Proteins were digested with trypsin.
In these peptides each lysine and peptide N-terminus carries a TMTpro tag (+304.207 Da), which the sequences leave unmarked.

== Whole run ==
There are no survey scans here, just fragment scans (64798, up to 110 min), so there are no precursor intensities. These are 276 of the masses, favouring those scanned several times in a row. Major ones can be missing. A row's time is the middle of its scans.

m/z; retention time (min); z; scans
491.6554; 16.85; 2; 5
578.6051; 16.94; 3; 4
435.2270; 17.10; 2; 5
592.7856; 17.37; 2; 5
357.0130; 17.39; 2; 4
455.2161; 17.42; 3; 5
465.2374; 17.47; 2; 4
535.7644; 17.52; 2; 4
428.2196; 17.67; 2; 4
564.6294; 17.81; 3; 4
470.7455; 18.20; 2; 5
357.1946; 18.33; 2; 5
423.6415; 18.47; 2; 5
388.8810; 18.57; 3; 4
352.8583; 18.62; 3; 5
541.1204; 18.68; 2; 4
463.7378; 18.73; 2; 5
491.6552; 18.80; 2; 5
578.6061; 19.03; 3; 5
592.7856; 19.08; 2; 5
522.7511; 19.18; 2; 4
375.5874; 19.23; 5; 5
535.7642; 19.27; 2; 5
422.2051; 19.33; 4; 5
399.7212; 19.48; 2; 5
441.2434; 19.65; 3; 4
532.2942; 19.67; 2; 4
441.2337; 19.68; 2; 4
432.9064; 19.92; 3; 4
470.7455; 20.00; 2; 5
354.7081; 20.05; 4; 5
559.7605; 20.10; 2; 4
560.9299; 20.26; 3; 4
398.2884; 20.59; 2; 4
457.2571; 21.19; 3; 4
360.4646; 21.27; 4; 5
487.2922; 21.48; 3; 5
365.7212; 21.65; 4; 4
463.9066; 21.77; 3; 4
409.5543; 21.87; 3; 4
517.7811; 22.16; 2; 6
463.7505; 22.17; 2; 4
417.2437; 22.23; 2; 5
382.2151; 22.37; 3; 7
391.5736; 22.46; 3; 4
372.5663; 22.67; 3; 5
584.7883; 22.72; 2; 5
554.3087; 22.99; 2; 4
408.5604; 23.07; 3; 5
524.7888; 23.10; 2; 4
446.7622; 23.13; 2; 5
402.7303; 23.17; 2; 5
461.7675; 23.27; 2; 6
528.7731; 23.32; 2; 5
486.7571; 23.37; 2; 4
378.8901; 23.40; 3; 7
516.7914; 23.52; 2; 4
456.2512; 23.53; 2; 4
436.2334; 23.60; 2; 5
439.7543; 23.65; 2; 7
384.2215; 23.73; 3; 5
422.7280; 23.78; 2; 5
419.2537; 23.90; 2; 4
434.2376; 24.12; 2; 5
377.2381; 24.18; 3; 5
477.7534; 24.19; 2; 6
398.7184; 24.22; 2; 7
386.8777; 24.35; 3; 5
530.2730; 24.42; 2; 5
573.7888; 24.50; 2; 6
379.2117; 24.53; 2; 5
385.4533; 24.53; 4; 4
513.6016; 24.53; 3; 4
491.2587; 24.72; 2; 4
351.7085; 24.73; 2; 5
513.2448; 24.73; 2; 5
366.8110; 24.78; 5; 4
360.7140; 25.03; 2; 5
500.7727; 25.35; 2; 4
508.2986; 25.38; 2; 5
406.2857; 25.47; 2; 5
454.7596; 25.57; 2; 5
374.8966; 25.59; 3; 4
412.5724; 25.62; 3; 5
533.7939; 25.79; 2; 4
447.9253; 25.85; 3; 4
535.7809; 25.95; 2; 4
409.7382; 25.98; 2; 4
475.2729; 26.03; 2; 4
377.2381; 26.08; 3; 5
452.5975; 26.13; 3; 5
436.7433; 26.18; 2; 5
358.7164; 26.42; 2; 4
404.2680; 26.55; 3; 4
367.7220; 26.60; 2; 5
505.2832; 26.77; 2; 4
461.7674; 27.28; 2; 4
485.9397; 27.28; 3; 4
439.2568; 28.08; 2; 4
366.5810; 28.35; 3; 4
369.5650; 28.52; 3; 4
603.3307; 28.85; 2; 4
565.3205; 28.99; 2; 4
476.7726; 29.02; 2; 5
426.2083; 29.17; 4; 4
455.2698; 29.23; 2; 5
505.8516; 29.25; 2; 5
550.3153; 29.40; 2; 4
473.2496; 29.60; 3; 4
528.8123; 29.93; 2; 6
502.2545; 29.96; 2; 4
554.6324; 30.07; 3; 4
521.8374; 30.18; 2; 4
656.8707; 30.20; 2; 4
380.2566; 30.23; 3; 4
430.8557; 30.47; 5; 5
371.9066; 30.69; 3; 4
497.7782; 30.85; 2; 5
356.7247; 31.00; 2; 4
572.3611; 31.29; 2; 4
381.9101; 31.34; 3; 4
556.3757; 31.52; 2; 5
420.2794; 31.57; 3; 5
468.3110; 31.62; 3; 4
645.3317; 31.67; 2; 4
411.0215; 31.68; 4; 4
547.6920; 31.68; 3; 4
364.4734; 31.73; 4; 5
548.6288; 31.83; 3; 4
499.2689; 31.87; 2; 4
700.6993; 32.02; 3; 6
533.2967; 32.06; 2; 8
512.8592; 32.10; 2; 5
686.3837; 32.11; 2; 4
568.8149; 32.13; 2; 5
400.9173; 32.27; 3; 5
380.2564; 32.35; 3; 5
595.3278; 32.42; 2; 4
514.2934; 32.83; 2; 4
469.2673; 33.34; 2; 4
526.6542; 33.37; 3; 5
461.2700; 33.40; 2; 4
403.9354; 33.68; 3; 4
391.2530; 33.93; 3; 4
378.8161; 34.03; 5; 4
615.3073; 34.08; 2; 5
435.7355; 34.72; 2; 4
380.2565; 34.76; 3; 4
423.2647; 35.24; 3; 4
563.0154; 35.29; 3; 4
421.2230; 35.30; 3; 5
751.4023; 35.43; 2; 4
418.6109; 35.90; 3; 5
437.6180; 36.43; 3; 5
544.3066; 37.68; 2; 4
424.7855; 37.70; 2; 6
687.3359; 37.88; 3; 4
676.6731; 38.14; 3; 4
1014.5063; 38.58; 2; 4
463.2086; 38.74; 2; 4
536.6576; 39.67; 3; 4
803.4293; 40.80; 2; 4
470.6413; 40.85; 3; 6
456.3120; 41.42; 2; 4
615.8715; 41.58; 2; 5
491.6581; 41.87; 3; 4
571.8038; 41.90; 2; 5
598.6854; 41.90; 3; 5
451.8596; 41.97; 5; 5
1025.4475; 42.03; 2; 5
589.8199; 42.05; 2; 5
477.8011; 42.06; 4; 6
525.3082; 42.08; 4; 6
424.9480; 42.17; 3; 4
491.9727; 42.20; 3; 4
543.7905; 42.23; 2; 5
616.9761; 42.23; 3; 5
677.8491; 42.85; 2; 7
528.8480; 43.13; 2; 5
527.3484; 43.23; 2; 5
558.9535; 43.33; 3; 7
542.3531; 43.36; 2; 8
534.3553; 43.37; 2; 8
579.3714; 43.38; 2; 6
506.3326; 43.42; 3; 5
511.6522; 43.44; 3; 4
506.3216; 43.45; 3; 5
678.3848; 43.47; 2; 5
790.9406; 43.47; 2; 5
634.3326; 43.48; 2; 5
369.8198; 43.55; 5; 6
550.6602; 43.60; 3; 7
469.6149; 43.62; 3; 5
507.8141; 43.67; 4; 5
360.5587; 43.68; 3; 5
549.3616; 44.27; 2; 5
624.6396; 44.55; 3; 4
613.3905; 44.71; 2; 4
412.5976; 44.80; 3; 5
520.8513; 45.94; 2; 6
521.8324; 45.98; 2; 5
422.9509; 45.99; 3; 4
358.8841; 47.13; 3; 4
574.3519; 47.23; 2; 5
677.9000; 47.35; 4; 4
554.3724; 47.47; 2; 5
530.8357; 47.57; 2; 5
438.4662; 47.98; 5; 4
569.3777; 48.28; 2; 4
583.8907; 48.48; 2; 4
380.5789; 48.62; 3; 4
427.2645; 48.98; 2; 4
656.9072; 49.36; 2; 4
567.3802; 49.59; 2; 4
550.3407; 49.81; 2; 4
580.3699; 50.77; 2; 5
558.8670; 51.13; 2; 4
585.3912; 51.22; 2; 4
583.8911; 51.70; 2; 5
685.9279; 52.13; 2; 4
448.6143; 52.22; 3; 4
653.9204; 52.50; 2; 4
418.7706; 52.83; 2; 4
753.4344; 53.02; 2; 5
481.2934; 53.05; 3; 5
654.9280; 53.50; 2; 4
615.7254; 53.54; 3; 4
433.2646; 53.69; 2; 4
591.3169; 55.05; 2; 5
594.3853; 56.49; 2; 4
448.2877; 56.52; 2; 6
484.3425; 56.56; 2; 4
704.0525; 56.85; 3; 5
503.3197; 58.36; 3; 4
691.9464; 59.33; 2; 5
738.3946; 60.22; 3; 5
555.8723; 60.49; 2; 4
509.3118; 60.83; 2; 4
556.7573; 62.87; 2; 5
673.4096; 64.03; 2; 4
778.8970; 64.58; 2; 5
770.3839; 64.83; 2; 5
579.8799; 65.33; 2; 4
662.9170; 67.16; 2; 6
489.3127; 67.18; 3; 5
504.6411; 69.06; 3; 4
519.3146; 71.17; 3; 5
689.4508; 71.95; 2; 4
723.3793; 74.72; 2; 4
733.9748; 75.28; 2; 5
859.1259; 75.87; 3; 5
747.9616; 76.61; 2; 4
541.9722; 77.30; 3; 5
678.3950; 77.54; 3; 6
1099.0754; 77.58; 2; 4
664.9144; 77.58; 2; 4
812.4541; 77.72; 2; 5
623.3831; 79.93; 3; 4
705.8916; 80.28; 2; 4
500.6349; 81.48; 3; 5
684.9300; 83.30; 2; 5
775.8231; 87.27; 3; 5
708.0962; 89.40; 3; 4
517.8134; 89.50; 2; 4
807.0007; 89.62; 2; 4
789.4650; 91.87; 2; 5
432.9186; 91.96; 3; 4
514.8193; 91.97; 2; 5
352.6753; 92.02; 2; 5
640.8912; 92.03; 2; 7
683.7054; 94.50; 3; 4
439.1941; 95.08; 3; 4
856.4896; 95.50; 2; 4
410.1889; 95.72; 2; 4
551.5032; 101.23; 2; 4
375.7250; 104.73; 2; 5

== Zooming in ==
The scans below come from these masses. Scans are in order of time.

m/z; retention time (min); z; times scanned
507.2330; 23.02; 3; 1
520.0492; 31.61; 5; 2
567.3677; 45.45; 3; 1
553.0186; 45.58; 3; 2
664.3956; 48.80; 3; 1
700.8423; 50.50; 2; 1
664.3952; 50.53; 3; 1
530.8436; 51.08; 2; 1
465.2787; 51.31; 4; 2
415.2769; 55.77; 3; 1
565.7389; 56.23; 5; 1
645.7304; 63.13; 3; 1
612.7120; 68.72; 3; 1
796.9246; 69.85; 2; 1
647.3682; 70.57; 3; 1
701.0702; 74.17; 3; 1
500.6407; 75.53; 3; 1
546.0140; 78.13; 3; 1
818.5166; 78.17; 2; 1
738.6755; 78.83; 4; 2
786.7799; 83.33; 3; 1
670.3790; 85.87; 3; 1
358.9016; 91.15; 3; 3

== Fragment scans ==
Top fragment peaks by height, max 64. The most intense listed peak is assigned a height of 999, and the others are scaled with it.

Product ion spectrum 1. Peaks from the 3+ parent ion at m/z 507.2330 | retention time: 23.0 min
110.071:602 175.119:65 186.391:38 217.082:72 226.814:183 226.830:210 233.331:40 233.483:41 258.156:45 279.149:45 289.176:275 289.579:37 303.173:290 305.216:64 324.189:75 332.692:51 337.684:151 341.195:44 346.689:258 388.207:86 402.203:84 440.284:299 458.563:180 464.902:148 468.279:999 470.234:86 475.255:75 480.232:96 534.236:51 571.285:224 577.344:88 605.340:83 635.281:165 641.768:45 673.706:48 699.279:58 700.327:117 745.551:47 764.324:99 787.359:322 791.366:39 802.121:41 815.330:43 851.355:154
Peak annotations:
* 110.071 = immonium H
* 175.119 = y1
* 217.082 = int(SE)
* 258.156 = y2-64
* 303.173 = b2(2+)
* 305.216 = intact tag
* 337.684 = b3-18(2+)
* 346.689 = b3(2+)
* 402.203 = b4-18(2+)
* 440.284 = a1
* 468.279 = b1
* 534.236 = y4-64
* 577.344 = a2
* 605.340 = b2
* 635.281 = y5-64
* 699.279 = y5
* 764.324 = y6-64
* 851.355 = y7-64
Possible identities:
#1 YHSETEM[Oxidation]M[Oxidation]R	95%

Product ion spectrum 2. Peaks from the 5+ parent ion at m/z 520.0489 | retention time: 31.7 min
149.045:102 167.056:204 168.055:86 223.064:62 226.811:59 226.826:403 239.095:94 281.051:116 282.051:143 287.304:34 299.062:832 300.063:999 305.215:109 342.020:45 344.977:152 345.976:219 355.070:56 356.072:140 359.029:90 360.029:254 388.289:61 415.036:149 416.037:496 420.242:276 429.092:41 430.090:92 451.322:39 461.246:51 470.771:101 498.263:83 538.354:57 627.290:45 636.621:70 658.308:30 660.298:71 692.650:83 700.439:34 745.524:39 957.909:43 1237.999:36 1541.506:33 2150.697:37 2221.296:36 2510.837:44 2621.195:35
Peak annotations: nothing assigned
Possible identities: no peptide assigned

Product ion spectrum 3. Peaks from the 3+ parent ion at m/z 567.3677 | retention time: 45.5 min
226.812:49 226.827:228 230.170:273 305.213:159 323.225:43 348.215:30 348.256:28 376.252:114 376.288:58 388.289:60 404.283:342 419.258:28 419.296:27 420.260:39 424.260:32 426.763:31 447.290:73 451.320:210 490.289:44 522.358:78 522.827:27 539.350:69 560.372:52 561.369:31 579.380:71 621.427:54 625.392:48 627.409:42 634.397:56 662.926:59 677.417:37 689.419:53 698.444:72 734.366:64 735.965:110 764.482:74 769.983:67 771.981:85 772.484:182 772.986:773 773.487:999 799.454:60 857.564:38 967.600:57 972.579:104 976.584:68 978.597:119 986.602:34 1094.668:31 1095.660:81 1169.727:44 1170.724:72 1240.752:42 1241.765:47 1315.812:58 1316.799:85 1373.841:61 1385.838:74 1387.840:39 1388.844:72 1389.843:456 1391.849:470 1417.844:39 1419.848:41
Peak annotations:
* 305.213 = intact tag
* 348.256 = a1
* 376.252 = b1
* 419.296 = a2
* 447.290 = b2
* 451.320 = y1
* 560.372 = b3
* 561.369 = b5(2+)
* 579.380 = y2
* 625.392 = b6(2+)
* 627.409 = y5(2+)
* 662.926 = y6(2+)
* 689.419 = b4
Possible identities:
#1 AALEKQK	90%

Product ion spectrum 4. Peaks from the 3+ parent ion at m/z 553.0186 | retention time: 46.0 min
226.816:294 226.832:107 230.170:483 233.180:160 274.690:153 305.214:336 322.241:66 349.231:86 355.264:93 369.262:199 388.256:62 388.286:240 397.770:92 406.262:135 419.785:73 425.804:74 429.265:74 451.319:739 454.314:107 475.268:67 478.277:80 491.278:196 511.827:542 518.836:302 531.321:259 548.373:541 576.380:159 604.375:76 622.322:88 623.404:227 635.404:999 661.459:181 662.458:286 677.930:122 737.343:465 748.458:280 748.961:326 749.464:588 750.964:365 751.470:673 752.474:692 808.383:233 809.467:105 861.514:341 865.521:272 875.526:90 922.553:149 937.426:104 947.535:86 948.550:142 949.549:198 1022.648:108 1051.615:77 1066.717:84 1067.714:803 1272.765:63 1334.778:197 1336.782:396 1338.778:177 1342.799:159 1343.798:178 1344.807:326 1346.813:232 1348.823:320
Peak annotations:
* 305.214 = intact tag
* 369.262 = b1(2+)
* 397.770 = b2(2+)
* 451.319 = y1
* 454.314 = b3(2+)
* 511.827 = b4(2+)
* 635.404 = y3
* 1022.648 = b4
Possible identities:
#1 KGLDPSK	45%
#2 KGLDSPK	5%

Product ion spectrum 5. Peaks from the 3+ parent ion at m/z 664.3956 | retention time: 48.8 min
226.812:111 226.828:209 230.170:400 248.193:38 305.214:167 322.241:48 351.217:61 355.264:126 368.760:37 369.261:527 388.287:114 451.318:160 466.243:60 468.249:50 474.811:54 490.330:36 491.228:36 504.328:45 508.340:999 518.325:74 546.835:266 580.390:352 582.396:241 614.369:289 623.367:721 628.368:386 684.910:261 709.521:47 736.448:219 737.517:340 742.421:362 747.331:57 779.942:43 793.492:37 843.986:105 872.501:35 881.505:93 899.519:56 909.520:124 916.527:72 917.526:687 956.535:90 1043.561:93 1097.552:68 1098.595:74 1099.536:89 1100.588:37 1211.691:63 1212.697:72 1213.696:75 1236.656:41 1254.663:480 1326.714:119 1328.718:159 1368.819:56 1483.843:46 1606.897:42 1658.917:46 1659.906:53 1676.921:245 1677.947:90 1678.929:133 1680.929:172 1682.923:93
Peak annotations:
* 305.214 = intact tag
* 369.261 = b1(2+)
* 451.318 = y1
* 474.811 = b3(2+)
* 490.330 = y2-18
* 508.340 = y2
* 518.325 = b4(2+)
* 546.835 = b5(2+)
* 623.367 = y3
* 628.368 = b6(2+)
* 684.910 = b7(2+)
* 709.521 = a1
* 736.448 = y4
* 737.517 = b1
* 742.421 = b8(2+)
* 899.519 = y5
* 956.535 = y6
* 1043.561 = y7
* 1236.656 = y9-18
* 1254.663 = y9
* 1368.819 = b7
* 1483.843 = b8
Possible identities:
#1 KPNSGYLN[Deamidated]GK	99%

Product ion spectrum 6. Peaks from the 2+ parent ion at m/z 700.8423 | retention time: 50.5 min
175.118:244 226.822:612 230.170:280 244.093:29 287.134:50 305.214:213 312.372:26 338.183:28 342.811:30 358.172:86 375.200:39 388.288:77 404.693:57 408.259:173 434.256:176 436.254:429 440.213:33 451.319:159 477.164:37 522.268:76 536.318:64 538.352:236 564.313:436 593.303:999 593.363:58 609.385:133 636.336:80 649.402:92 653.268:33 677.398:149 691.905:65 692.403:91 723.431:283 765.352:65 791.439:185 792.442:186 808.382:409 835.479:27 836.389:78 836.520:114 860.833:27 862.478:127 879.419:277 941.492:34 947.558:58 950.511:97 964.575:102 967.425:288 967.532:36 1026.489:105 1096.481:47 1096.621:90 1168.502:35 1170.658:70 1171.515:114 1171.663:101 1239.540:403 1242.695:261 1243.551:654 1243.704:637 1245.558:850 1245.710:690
Peak annotations:
* 175.118 = y1
* 244.093 = int(AGD)
* 287.134 = y2-17
* 305.214 = intact tag
* 358.172 = y3-17
* 375.200 = y3
* 434.256 = b1
* 522.268 = y4
* 593.303 = y5
* 636.336 = b3
* 765.352 = y7
* 808.382 = b5
* 836.389 = y8
* 879.419 = b6
* 967.425 = y9
* 1026.489 = b7
Possible identities:
#1 EMAGDAFAER	99%
Probably mixed in: MQINASK, 2+, precursor 700.41. Ions: y1 451.319, y2 538.352, b2 564.313, y3 609.385, b3 677.398, y4 723.431, b4 791.439, y5 836.520, b5 862.478, y6 964.575

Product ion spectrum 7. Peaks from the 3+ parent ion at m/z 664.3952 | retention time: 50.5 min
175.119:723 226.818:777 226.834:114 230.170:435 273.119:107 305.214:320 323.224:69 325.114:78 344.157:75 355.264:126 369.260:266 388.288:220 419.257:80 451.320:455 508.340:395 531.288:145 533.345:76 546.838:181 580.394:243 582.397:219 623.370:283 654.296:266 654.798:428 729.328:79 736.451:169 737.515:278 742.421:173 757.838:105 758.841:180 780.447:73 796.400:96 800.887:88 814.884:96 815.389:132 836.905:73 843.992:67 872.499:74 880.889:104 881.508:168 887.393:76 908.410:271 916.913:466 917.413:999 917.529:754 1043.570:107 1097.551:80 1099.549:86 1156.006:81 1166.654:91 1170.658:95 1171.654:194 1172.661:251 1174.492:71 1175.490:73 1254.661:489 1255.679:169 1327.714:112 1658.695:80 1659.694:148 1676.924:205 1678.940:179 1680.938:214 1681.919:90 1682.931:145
Same precursor as scan 5, but 2 min later. The peaks in common include that scan's b5(2+), b8(2+), y1, y2, y3, y4, y7 and y9.
Peak annotations:
* 305.214 = intact tag
* 369.260 = b1(2+)
* 451.320 = y1
* 508.340 = y2
* 546.838 = b5(2+)
* 623.370 = y3
* 736.451 = y4
* 737.515 = b1
* 742.421 = b8(2+)
* 1043.570 = y7
* 1254.661 = y9
Possible identities:
#1 KPNSGYLN[Deamidated]GK	99%

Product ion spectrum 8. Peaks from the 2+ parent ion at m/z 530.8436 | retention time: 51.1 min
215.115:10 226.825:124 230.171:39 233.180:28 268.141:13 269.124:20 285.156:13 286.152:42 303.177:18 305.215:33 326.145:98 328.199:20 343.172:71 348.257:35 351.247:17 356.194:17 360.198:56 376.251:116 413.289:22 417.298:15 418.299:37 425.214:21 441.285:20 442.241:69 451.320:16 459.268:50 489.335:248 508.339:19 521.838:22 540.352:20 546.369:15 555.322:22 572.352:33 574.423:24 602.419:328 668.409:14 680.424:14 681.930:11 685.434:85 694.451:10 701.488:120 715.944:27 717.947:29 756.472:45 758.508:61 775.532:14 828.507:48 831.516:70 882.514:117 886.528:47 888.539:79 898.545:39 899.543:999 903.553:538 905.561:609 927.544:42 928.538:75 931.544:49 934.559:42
Peak annotations:
* 285.156 = int(VGQ)
* 286.152 = y2-17
* 303.177 = y2
* 305.215 = intact tag
* 343.172 = y3-17
* 348.257 = a1
* 360.198 = y3
* 376.251 = b1
* 442.241 = y4-17
* 459.268 = y4
* 489.335 = b2
* 521.838 = parent-18(2+)
* 555.322 = y5-17
* 572.352 = y5
* 574.423 = a3
* 602.419 = b3
* 668.409 = y6-17
* 685.434 = y6
* 701.488 = b4
* 758.508 = b5
Possible identities:
#1 ALIVGQR	99%

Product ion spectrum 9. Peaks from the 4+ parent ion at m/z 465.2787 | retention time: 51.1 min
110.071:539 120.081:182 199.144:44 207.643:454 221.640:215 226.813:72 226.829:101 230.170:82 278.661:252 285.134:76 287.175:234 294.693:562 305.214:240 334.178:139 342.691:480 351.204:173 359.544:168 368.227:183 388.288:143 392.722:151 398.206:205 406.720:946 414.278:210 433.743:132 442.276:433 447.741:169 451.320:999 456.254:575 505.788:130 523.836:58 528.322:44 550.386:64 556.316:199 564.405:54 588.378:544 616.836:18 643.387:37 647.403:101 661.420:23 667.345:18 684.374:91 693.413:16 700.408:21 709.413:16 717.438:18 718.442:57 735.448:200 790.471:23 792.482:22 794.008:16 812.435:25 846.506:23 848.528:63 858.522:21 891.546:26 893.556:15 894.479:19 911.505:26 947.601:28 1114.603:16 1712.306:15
Peak annotations:
* 110.071 = immonium H
* 120.081 = immonium F
* 199.144 = int(VV)
* 221.640 = b1(2+)
* 278.661 = b2(2+)
* 285.134 = int(FH)
* 294.693 = y2(2+)
* 305.214 = intact tag
* 334.178 = b3-17(2+)
* 342.691 = b3(2+)
* 368.227 = y3(2+)
* 398.206 = b4-17(2+)
* 406.720 = b4(2+)
* 414.278 = a1
* 442.276 = b1
* 447.741 = b5-17(2+)
* 451.320 = y1
* 456.254 = b5(2+)
* 505.788 = b6(2+)
* 523.836 = y6(2+)
* 528.322 = a2
* 556.316 = b2
* 588.378 = y2
* 643.387 = y8-17(2+)
* 667.345 = b3-17
* 684.374 = b3
* 700.408 = y9-17(2+)
* 717.438 = y3-18
* 735.448 = y3
* 812.435 = b4
* 848.528 = y4
* 894.479 = b5-17
* 911.505 = b5
* 947.601 = y5
Possible identities:
#1 HNQQVVLFHK	99%

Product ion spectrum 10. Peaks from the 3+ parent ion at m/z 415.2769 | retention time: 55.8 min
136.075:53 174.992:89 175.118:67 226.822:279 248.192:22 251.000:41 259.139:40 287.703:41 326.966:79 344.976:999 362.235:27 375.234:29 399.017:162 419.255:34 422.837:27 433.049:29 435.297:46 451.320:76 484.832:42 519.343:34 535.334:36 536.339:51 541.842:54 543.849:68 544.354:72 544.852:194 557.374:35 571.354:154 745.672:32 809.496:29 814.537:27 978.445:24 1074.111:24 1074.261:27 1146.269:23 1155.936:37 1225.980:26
Peak annotations:
* 175.118 = y1
* 259.139 = y2-17
* 287.703 = b2(2+)
* 375.234 = y3
* 435.297 = b5(2+)
* 484.832 = b6(2+)
* 557.374 = b2-17
* 571.354 = y5
* 809.496 = y7-17
Possible identities:
#1 LRVPVVTR	99%

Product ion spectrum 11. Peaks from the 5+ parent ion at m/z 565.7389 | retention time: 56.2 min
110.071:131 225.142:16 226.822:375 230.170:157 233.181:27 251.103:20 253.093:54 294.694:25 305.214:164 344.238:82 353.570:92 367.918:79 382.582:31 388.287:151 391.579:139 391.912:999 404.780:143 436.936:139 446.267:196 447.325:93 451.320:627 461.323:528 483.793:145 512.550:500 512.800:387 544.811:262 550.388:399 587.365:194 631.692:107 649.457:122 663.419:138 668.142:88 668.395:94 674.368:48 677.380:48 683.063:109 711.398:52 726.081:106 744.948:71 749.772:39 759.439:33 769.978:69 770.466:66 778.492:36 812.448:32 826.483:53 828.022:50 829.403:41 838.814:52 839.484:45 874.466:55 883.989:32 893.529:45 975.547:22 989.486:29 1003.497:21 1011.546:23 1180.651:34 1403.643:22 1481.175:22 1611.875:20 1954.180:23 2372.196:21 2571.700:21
Peak annotations:
* 110.071 = immonium H
* 253.093 = int(HD)
* 305.214 = intact tag
* 353.570 = b4(3+)
* 391.912 = b5(3+)
* 404.780 = b2(2+)
* 446.267 = b6(3+)
* 451.320 = y1
* 461.323 = b3(2+)
* 550.388 = y2
* 587.365 = b5(2+)
* 649.457 = y3
* 663.419 = y6(2+)
* 677.380 = int(KDE)
* 683.063 = b9(3+)
* 711.398 = int(YKD)
* 726.081 = b10(3+)
* 744.948 = y7(2+)
* 759.439 = int(YYK)
* 778.492 = y4
* 826.483 = y8(2+)
* 874.466 = int(DYYK)
* 883.989 = y9(2+)
* 893.529 = y5
Possible identities:
#1 AKLHDYYKDEVVK	99%

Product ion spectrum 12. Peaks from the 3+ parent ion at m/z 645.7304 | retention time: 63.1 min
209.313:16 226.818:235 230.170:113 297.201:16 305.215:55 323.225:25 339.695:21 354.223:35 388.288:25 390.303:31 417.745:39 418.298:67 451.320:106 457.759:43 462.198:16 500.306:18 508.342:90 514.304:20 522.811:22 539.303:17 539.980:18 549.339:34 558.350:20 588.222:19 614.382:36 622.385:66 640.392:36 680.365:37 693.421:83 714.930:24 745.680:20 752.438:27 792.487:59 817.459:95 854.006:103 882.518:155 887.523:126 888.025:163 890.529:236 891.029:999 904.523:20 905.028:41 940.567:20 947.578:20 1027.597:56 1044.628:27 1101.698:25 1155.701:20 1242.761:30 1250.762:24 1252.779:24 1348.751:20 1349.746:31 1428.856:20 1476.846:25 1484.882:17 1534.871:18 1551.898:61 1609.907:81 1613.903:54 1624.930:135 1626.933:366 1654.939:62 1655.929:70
Peak annotations:
* 305.215 = intact tag
* 390.303 = a1
* 417.745 = b4(2+)
* 418.298 = b1
* 451.320 = y1
* 457.759 = b5-17(2+)
* 508.342 = y2
* 514.304 = b6-17(2+)
* 522.811 = b6(2+)
* 549.339 = b2
* 622.385 = y3
* 693.421 = y4
* 792.487 = y5
* 817.459 = b4-17
* 1027.597 = b6-17
* 1044.628 = b6
* 1101.698 = y8
* 1242.761 = b8
Possible identities:
#1 LMERPIVVANGK	99%

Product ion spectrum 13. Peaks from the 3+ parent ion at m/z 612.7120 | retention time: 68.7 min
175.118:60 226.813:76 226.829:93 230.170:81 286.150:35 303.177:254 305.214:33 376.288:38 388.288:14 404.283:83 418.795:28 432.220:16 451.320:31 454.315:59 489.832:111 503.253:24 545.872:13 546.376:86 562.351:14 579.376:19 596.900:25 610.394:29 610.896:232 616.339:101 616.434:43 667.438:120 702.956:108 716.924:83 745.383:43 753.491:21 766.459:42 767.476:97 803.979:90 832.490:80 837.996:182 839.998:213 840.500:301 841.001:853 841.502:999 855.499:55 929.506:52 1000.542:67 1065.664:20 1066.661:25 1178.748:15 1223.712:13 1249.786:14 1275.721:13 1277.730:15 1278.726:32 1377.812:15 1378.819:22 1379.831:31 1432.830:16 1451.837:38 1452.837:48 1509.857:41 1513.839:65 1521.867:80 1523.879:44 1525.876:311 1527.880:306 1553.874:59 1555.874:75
Peak annotations:
* 175.118 = y1
* 286.150 = y2-17
* 303.177 = y2
* 305.214 = intact tag
* 376.288 = a1
* 404.283 = b1
* 418.795 = b2(2+)
* 432.220 = y3
* 454.315 = b3(2+)
* 489.832 = b4(2+)
* 503.253 = y4
* 546.376 = b5(2+)
* 610.896 = b6(2+)
* 616.339 = y5
* 667.438 = b7(2+)
* 702.956 = b8(2+)
* 716.924 = y10(2+)
* 745.383 = y6
* 767.476 = b9(2+)
* 929.506 = y8
* 1000.542 = y9
* 1432.830 = y10
Possible identities:
#1 VKAALELAEQR	99%

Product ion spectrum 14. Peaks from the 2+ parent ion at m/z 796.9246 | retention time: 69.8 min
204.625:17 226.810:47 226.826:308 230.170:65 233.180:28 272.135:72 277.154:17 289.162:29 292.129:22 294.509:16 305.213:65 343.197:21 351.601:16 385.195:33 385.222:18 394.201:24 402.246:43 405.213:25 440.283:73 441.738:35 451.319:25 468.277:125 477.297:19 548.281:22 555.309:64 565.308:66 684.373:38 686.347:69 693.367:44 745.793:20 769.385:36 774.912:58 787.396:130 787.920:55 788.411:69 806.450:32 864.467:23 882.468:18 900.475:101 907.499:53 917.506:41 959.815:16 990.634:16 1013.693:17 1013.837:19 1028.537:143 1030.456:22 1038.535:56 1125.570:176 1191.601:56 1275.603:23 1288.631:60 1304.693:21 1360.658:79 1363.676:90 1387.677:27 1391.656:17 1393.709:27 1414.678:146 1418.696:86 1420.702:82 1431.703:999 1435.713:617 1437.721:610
Peak annotations:
* 272.135 = y2-17
* 289.162 = y2
* 305.213 = intact tag
* 343.197 = int(TLQ)
* 385.222 = y3-17
* 402.246 = y3
* 405.213 = int(LQY)
* 440.283 = a1
* 468.277 = b1
* 548.281 = y4-17
* 555.309 = b2
* 565.308 = y4
* 686.347 = b3
* 693.367 = y5
* 769.385 = b4-18
* 787.396 = b4
* 787.920 = parent-18(2+)
* 788.411 = parent-17(2+)
* 806.450 = y6
* 882.468 = b5-18
* 900.475 = b5
* 907.499 = y7
* 1028.537 = b6
* 1038.535 = y8
* 1125.570 = y9
* 1191.601 = b7
* 1304.693 = b8
Possible identities:
#1 YSMTLQYLNR	99%

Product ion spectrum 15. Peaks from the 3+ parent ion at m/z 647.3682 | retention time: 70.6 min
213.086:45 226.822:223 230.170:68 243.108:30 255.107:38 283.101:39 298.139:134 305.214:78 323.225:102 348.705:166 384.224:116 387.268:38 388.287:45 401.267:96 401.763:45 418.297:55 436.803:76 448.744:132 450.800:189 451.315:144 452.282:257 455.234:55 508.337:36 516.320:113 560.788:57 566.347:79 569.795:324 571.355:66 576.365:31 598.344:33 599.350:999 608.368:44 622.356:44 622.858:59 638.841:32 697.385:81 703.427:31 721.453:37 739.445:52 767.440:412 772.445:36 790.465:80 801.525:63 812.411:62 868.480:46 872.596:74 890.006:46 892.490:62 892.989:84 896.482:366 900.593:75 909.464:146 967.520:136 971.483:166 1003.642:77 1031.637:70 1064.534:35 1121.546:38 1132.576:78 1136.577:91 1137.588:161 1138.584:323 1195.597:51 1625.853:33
Peak annotations:
* 305.214 = intact tag
* 401.267 = b5(2+)
* 450.800 = b6(2+)
* 451.315 = y1
* 455.234 = y5(2+)
* 516.320 = b7(2+)
* 566.347 = y2
* 622.356 = b9(2+)
* 622.858 = b9(2+) 13C
* 697.385 = y3
* 801.525 = b5
* 812.411 = y4
* 872.596 = a6
* 900.593 = b6
* 909.464 = y5
* 1003.642 = a7
* 1031.637 = b7
Possible identities:
#1 RGVLAVMPDMDK	99%

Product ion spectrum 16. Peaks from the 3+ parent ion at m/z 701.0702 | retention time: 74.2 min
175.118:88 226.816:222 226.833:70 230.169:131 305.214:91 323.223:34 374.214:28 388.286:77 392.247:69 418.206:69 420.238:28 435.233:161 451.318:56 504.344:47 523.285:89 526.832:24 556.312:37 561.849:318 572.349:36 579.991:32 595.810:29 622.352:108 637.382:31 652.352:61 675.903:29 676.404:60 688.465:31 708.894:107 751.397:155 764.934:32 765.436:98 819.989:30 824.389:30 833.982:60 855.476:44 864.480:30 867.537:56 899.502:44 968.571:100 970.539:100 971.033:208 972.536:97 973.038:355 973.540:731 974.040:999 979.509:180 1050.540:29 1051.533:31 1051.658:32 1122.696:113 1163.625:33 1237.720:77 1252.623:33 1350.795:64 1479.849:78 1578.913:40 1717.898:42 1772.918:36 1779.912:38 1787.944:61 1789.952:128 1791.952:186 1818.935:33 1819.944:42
Peak annotations:
* 175.118 = y1
* 305.214 = intact tag
* 392.247 = b1
* 418.206 = y3-17
* 435.233 = y3
* 523.285 = b2
* 561.849 = y7(2+)
* 622.352 = b3
* 675.903 = y9(2+)
* 688.465 = int(ALAK)
* 751.397 = b4
* 833.982 = b10(2+)
* 855.476 = y12(2+)
* 864.480 = b5
* 867.537 = y4
* 979.509 = b6
* 1050.540 = b7
* 1051.658 = y6
* 1122.696 = y7
* 1163.625 = b8
* 1237.720 = y8
* 1350.795 = y9
* 1479.849 = y10
* 1578.913 = y11
Possible identities:
#1 SMVELDALAKPYR	99%

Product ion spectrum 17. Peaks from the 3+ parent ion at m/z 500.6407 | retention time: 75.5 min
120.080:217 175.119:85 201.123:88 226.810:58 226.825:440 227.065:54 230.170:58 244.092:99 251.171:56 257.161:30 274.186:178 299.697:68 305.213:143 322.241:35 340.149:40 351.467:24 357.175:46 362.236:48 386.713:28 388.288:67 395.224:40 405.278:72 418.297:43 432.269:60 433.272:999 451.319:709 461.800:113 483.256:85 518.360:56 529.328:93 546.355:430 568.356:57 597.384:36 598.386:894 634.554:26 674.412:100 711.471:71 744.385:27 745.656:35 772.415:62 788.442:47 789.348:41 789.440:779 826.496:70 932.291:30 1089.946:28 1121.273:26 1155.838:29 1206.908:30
Peak annotations:
* 120.080 = immonium F
* 244.092 = int(QD)
* 299.697 = y2(2+)
* 305.213 = intact tag
* 357.175 = int(LQD)
* 405.278 = a1
* 433.272 = b1
* 451.319 = y1
* 518.360 = a2
* 529.328 = b2-17
* 546.355 = b2
* 598.386 = y2
* 674.412 = b3
* 711.471 = y3
* 772.415 = b4-17
* 789.440 = b4
* 826.496 = y4
Possible identities:
#1 QLQDIFK	98%

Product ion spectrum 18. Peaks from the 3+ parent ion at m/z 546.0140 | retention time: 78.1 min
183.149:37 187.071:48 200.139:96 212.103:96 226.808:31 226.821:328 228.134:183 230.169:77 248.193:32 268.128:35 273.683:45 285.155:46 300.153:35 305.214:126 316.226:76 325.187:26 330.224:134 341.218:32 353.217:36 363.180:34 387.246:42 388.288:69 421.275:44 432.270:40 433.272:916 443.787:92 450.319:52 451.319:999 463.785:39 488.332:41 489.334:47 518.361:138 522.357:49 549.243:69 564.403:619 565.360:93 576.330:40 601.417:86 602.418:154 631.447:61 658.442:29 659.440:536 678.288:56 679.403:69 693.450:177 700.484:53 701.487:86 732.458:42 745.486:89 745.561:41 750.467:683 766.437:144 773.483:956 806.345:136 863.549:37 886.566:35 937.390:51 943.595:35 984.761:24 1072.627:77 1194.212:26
Peak annotations:
* 187.071 = int(GE)
* 200.139 = int(IN-28)
* 228.134 = int(IN)
* 285.155 = int(NIG)
* 300.153 = int(IGE)
* 305.214 = intact tag
* 341.218 = int(IIN)
* 433.272 = b1
* 451.319 = y1
* 518.361 = a2
* 564.403 = y2
* 631.447 = a3
* 659.440 = b3
* 693.450 = y3
* 732.458 = y4-18
* 745.486 = a4
* 750.467 = y4
* 773.483 = b4
* 863.549 = y5
* 886.566 = b5
* 943.595 = b6
* 1072.627 = b7
Possible identities:
#1 QIINIGELK	99%

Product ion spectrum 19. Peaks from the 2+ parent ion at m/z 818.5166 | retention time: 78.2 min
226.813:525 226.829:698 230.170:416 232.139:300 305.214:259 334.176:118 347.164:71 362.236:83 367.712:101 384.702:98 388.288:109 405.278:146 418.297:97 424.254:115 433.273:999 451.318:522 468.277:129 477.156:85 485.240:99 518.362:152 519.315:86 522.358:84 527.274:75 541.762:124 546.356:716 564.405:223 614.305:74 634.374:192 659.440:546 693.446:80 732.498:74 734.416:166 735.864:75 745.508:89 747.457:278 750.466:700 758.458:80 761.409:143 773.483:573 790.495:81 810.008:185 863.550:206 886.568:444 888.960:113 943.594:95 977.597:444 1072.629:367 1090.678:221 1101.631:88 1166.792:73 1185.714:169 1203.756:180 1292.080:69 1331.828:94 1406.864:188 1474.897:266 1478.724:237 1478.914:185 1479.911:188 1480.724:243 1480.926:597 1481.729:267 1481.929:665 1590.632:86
The same neutral mass as scan 18, at another charge and at about the same time. Recurring here: scan 18's b5, b6, b7, y1, y2, y3, y4 and y5.
Peak annotations:
* 305.214 = intact tag
* 405.278 = a1
* 433.273 = b1
* 451.318 = y1
* 518.362 = a2
* 546.356 = b2
* 564.405 = y2
* 659.440 = b3
* 693.446 = y3
* 750.466 = y4
* 773.483 = b4
* 810.008 = parent-17(2+)
* 863.550 = y5
* 886.568 = b5
* 943.594 = b6
* 977.597 = y6
* 1072.629 = b7
* 1090.678 = y7
* 1185.714 = b8
* 1203.756 = y8
Possible identities:
#1 QIINIGELK	99%

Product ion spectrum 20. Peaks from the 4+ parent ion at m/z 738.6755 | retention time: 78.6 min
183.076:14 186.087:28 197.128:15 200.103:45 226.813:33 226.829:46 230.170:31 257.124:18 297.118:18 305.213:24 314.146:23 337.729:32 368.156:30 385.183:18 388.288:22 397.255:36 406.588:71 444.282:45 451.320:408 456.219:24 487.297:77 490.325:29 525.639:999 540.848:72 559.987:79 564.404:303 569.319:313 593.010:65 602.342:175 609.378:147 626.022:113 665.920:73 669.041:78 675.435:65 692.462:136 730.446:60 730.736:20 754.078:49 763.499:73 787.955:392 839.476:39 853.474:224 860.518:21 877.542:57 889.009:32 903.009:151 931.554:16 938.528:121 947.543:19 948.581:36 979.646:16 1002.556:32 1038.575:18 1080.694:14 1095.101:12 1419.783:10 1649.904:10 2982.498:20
Peak annotations:
* 186.087 = int(AN)
* 200.103 = int(AQ)
* 257.124 = int(ANA)
* 305.213 = intact tag
* 314.146 = int(QAN)
* 368.156 = int(ETH)
* 385.183 = int(AQAN)
* 406.588 = b5(3+)
* 444.282 = b6(3+)
* 451.320 = y1
* 487.297 = b7(3+)
* 490.325 = b3(2+)
* 525.639 = b8(3+)
* 540.848 = b4(2+)
* 564.404 = y2
* 569.319 = b9(3+)
* 602.342 = b10(3+)
* 609.378 = b5(2+)
* 626.022 = b11(3+)
* 665.920 = b6(2+)
* 675.435 = y3-17
* 692.462 = y3
* 730.446 = b7(2+)
* 754.078 = b15(3+)
* 763.499 = y4
* 787.955 = b8(2+)
* 853.474 = b9(2+)
* 860.518 = y5-17
* 877.542 = y5
* 903.009 = b10(2+)
* 931.554 = y6-17
* 938.528 = b11(2+)
* 948.581 = y6
* 979.646 = b3
* 1002.556 = b12(2+)
* 1080.694 = b4
* 1095.101 = b14(2+)
Possible identities:
#1 KIETHLEDMVAQANAQLK	99%

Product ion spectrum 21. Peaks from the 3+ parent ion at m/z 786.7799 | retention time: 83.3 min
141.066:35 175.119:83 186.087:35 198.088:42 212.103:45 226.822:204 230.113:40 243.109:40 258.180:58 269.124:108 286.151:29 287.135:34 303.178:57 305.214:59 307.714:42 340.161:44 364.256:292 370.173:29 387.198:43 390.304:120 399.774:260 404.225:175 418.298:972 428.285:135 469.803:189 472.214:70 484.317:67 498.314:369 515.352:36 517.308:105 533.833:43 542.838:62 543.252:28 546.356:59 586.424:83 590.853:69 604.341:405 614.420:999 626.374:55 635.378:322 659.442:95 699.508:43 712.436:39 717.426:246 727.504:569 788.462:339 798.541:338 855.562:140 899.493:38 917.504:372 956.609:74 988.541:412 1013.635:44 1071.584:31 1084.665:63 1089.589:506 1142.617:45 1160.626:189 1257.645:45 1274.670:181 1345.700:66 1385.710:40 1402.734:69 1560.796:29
Peak annotations:
* 175.119 = y1
* 186.087 = int(AN)
* 212.103 = int(TQ-18)
* 230.113 = int(TQ)
* 243.109 = int(GAN)
* 269.124 = int(NAT-18)
* 286.151 = y2-17
* 287.135 = int(NAT)
* 303.178 = y2
* 305.214 = intact tag
* 387.198 = y3-17
* 390.304 = a1
* 404.225 = y3
* 418.298 = b1
* 515.352 = b2
* 517.308 = y4
* 586.424 = a3
* 604.341 = y5
* 614.420 = b3
* 699.508 = a4
* 717.426 = y6
* 727.504 = b4
* 788.462 = y7
* 798.541 = b5
* 855.562 = b6
* 899.493 = y8-18
* 917.504 = y8
* 956.609 = b7
* 988.541 = y9
* 1013.635 = b8
* 1071.584 = y10-18
* 1084.665 = b9
* 1089.589 = y10
* 1142.617 = y11-18
* 1160.626 = y11
* 1257.645 = y12-17
* 1274.670 = y12
* 1345.700 = y13
* 1385.710 = y14-17
* 1402.734 = y14
* 1560.796 = y16
Possible identities:
#1 IPVIAGTGANATAEAISLTQR	99%

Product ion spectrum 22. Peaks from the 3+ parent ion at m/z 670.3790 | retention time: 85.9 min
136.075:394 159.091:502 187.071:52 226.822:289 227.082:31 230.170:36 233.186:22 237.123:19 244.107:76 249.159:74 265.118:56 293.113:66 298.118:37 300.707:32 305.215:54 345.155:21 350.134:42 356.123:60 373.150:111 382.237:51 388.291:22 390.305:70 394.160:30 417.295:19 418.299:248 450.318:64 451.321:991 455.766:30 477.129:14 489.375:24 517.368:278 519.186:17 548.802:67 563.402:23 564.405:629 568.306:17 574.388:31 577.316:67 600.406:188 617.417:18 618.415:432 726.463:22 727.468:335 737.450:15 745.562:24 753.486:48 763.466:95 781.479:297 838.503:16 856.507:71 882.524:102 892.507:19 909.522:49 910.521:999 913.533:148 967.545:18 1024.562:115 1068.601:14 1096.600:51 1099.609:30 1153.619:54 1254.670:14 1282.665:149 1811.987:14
Peak annotations:
* 136.075 = immonium Y
* 159.091 = immonium W
* 187.071 = int(GE)
* 237.123 = int(TY-28)
* 244.107 = int(WG)
* 265.118 = int(TY)
* 293.113 = int(YE)
* 305.215 = intact tag
* 350.134 = int(GEY)
* 373.150 = int(EWG)
* 390.305 = a1
* 394.160 = int(TYE)
* 418.299 = b1
* 451.321 = y1
* 489.375 = a2
* 517.368 = b2
* 564.405 = y2
* 600.406 = b3-18
* 618.415 = b3
* 727.468 = y3
* 753.486 = a4
* 763.466 = b4-18
* 781.479 = b4
* 838.503 = y4-18
* 856.507 = y4
* 882.524 = a5
* 892.507 = b5-18
* 910.521 = b5
* 913.533 = y5
* 1068.601 = a6
* 1096.600 = b6
* 1099.609 = y6
* 1153.619 = b7
* 1254.670 = a8
* 1282.665 = b8
Possible identities:
#1 IVTYEWGEYLK	99%

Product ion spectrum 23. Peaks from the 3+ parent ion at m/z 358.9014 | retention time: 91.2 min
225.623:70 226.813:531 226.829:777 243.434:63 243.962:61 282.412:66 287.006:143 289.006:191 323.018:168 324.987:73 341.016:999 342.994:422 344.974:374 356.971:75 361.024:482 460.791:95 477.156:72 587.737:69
Peak annotations: nothing assigned
Possible identities: none found

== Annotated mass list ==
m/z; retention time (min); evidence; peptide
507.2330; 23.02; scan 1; YHSETEM[Oxidation]M[Oxidation]R
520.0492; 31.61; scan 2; unknown
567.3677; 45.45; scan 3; AALEKQK
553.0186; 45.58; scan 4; KGLDPSK (only a guess)
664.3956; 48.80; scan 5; KPNSGYLN[Deamidated]GK
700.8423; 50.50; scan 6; EMAGDAFAER
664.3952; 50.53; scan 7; KPNSGYLN[Deamidated]GK
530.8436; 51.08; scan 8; ALIVGQR
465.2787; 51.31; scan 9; HNQQVVLFHK
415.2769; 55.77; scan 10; LRVPVVTR
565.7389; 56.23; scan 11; AKLHDYYKDEVVK
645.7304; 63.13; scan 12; LMERPIVVANGK
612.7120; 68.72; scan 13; VKAALELAEQR
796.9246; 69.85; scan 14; YSMTLQYLNR
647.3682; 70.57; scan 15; RGVLAVMPDMDK
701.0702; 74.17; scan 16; SMVELDALAKPYR
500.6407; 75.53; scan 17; QLQDIFK
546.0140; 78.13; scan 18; QIINIGELK
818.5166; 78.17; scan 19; QIINIGELK
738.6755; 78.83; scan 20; KIETHLEDMVAQANAQLK
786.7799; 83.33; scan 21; IPVIAGTGANATAEAISLTQR
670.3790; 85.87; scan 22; IVTYEWGEYLK
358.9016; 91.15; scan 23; unknown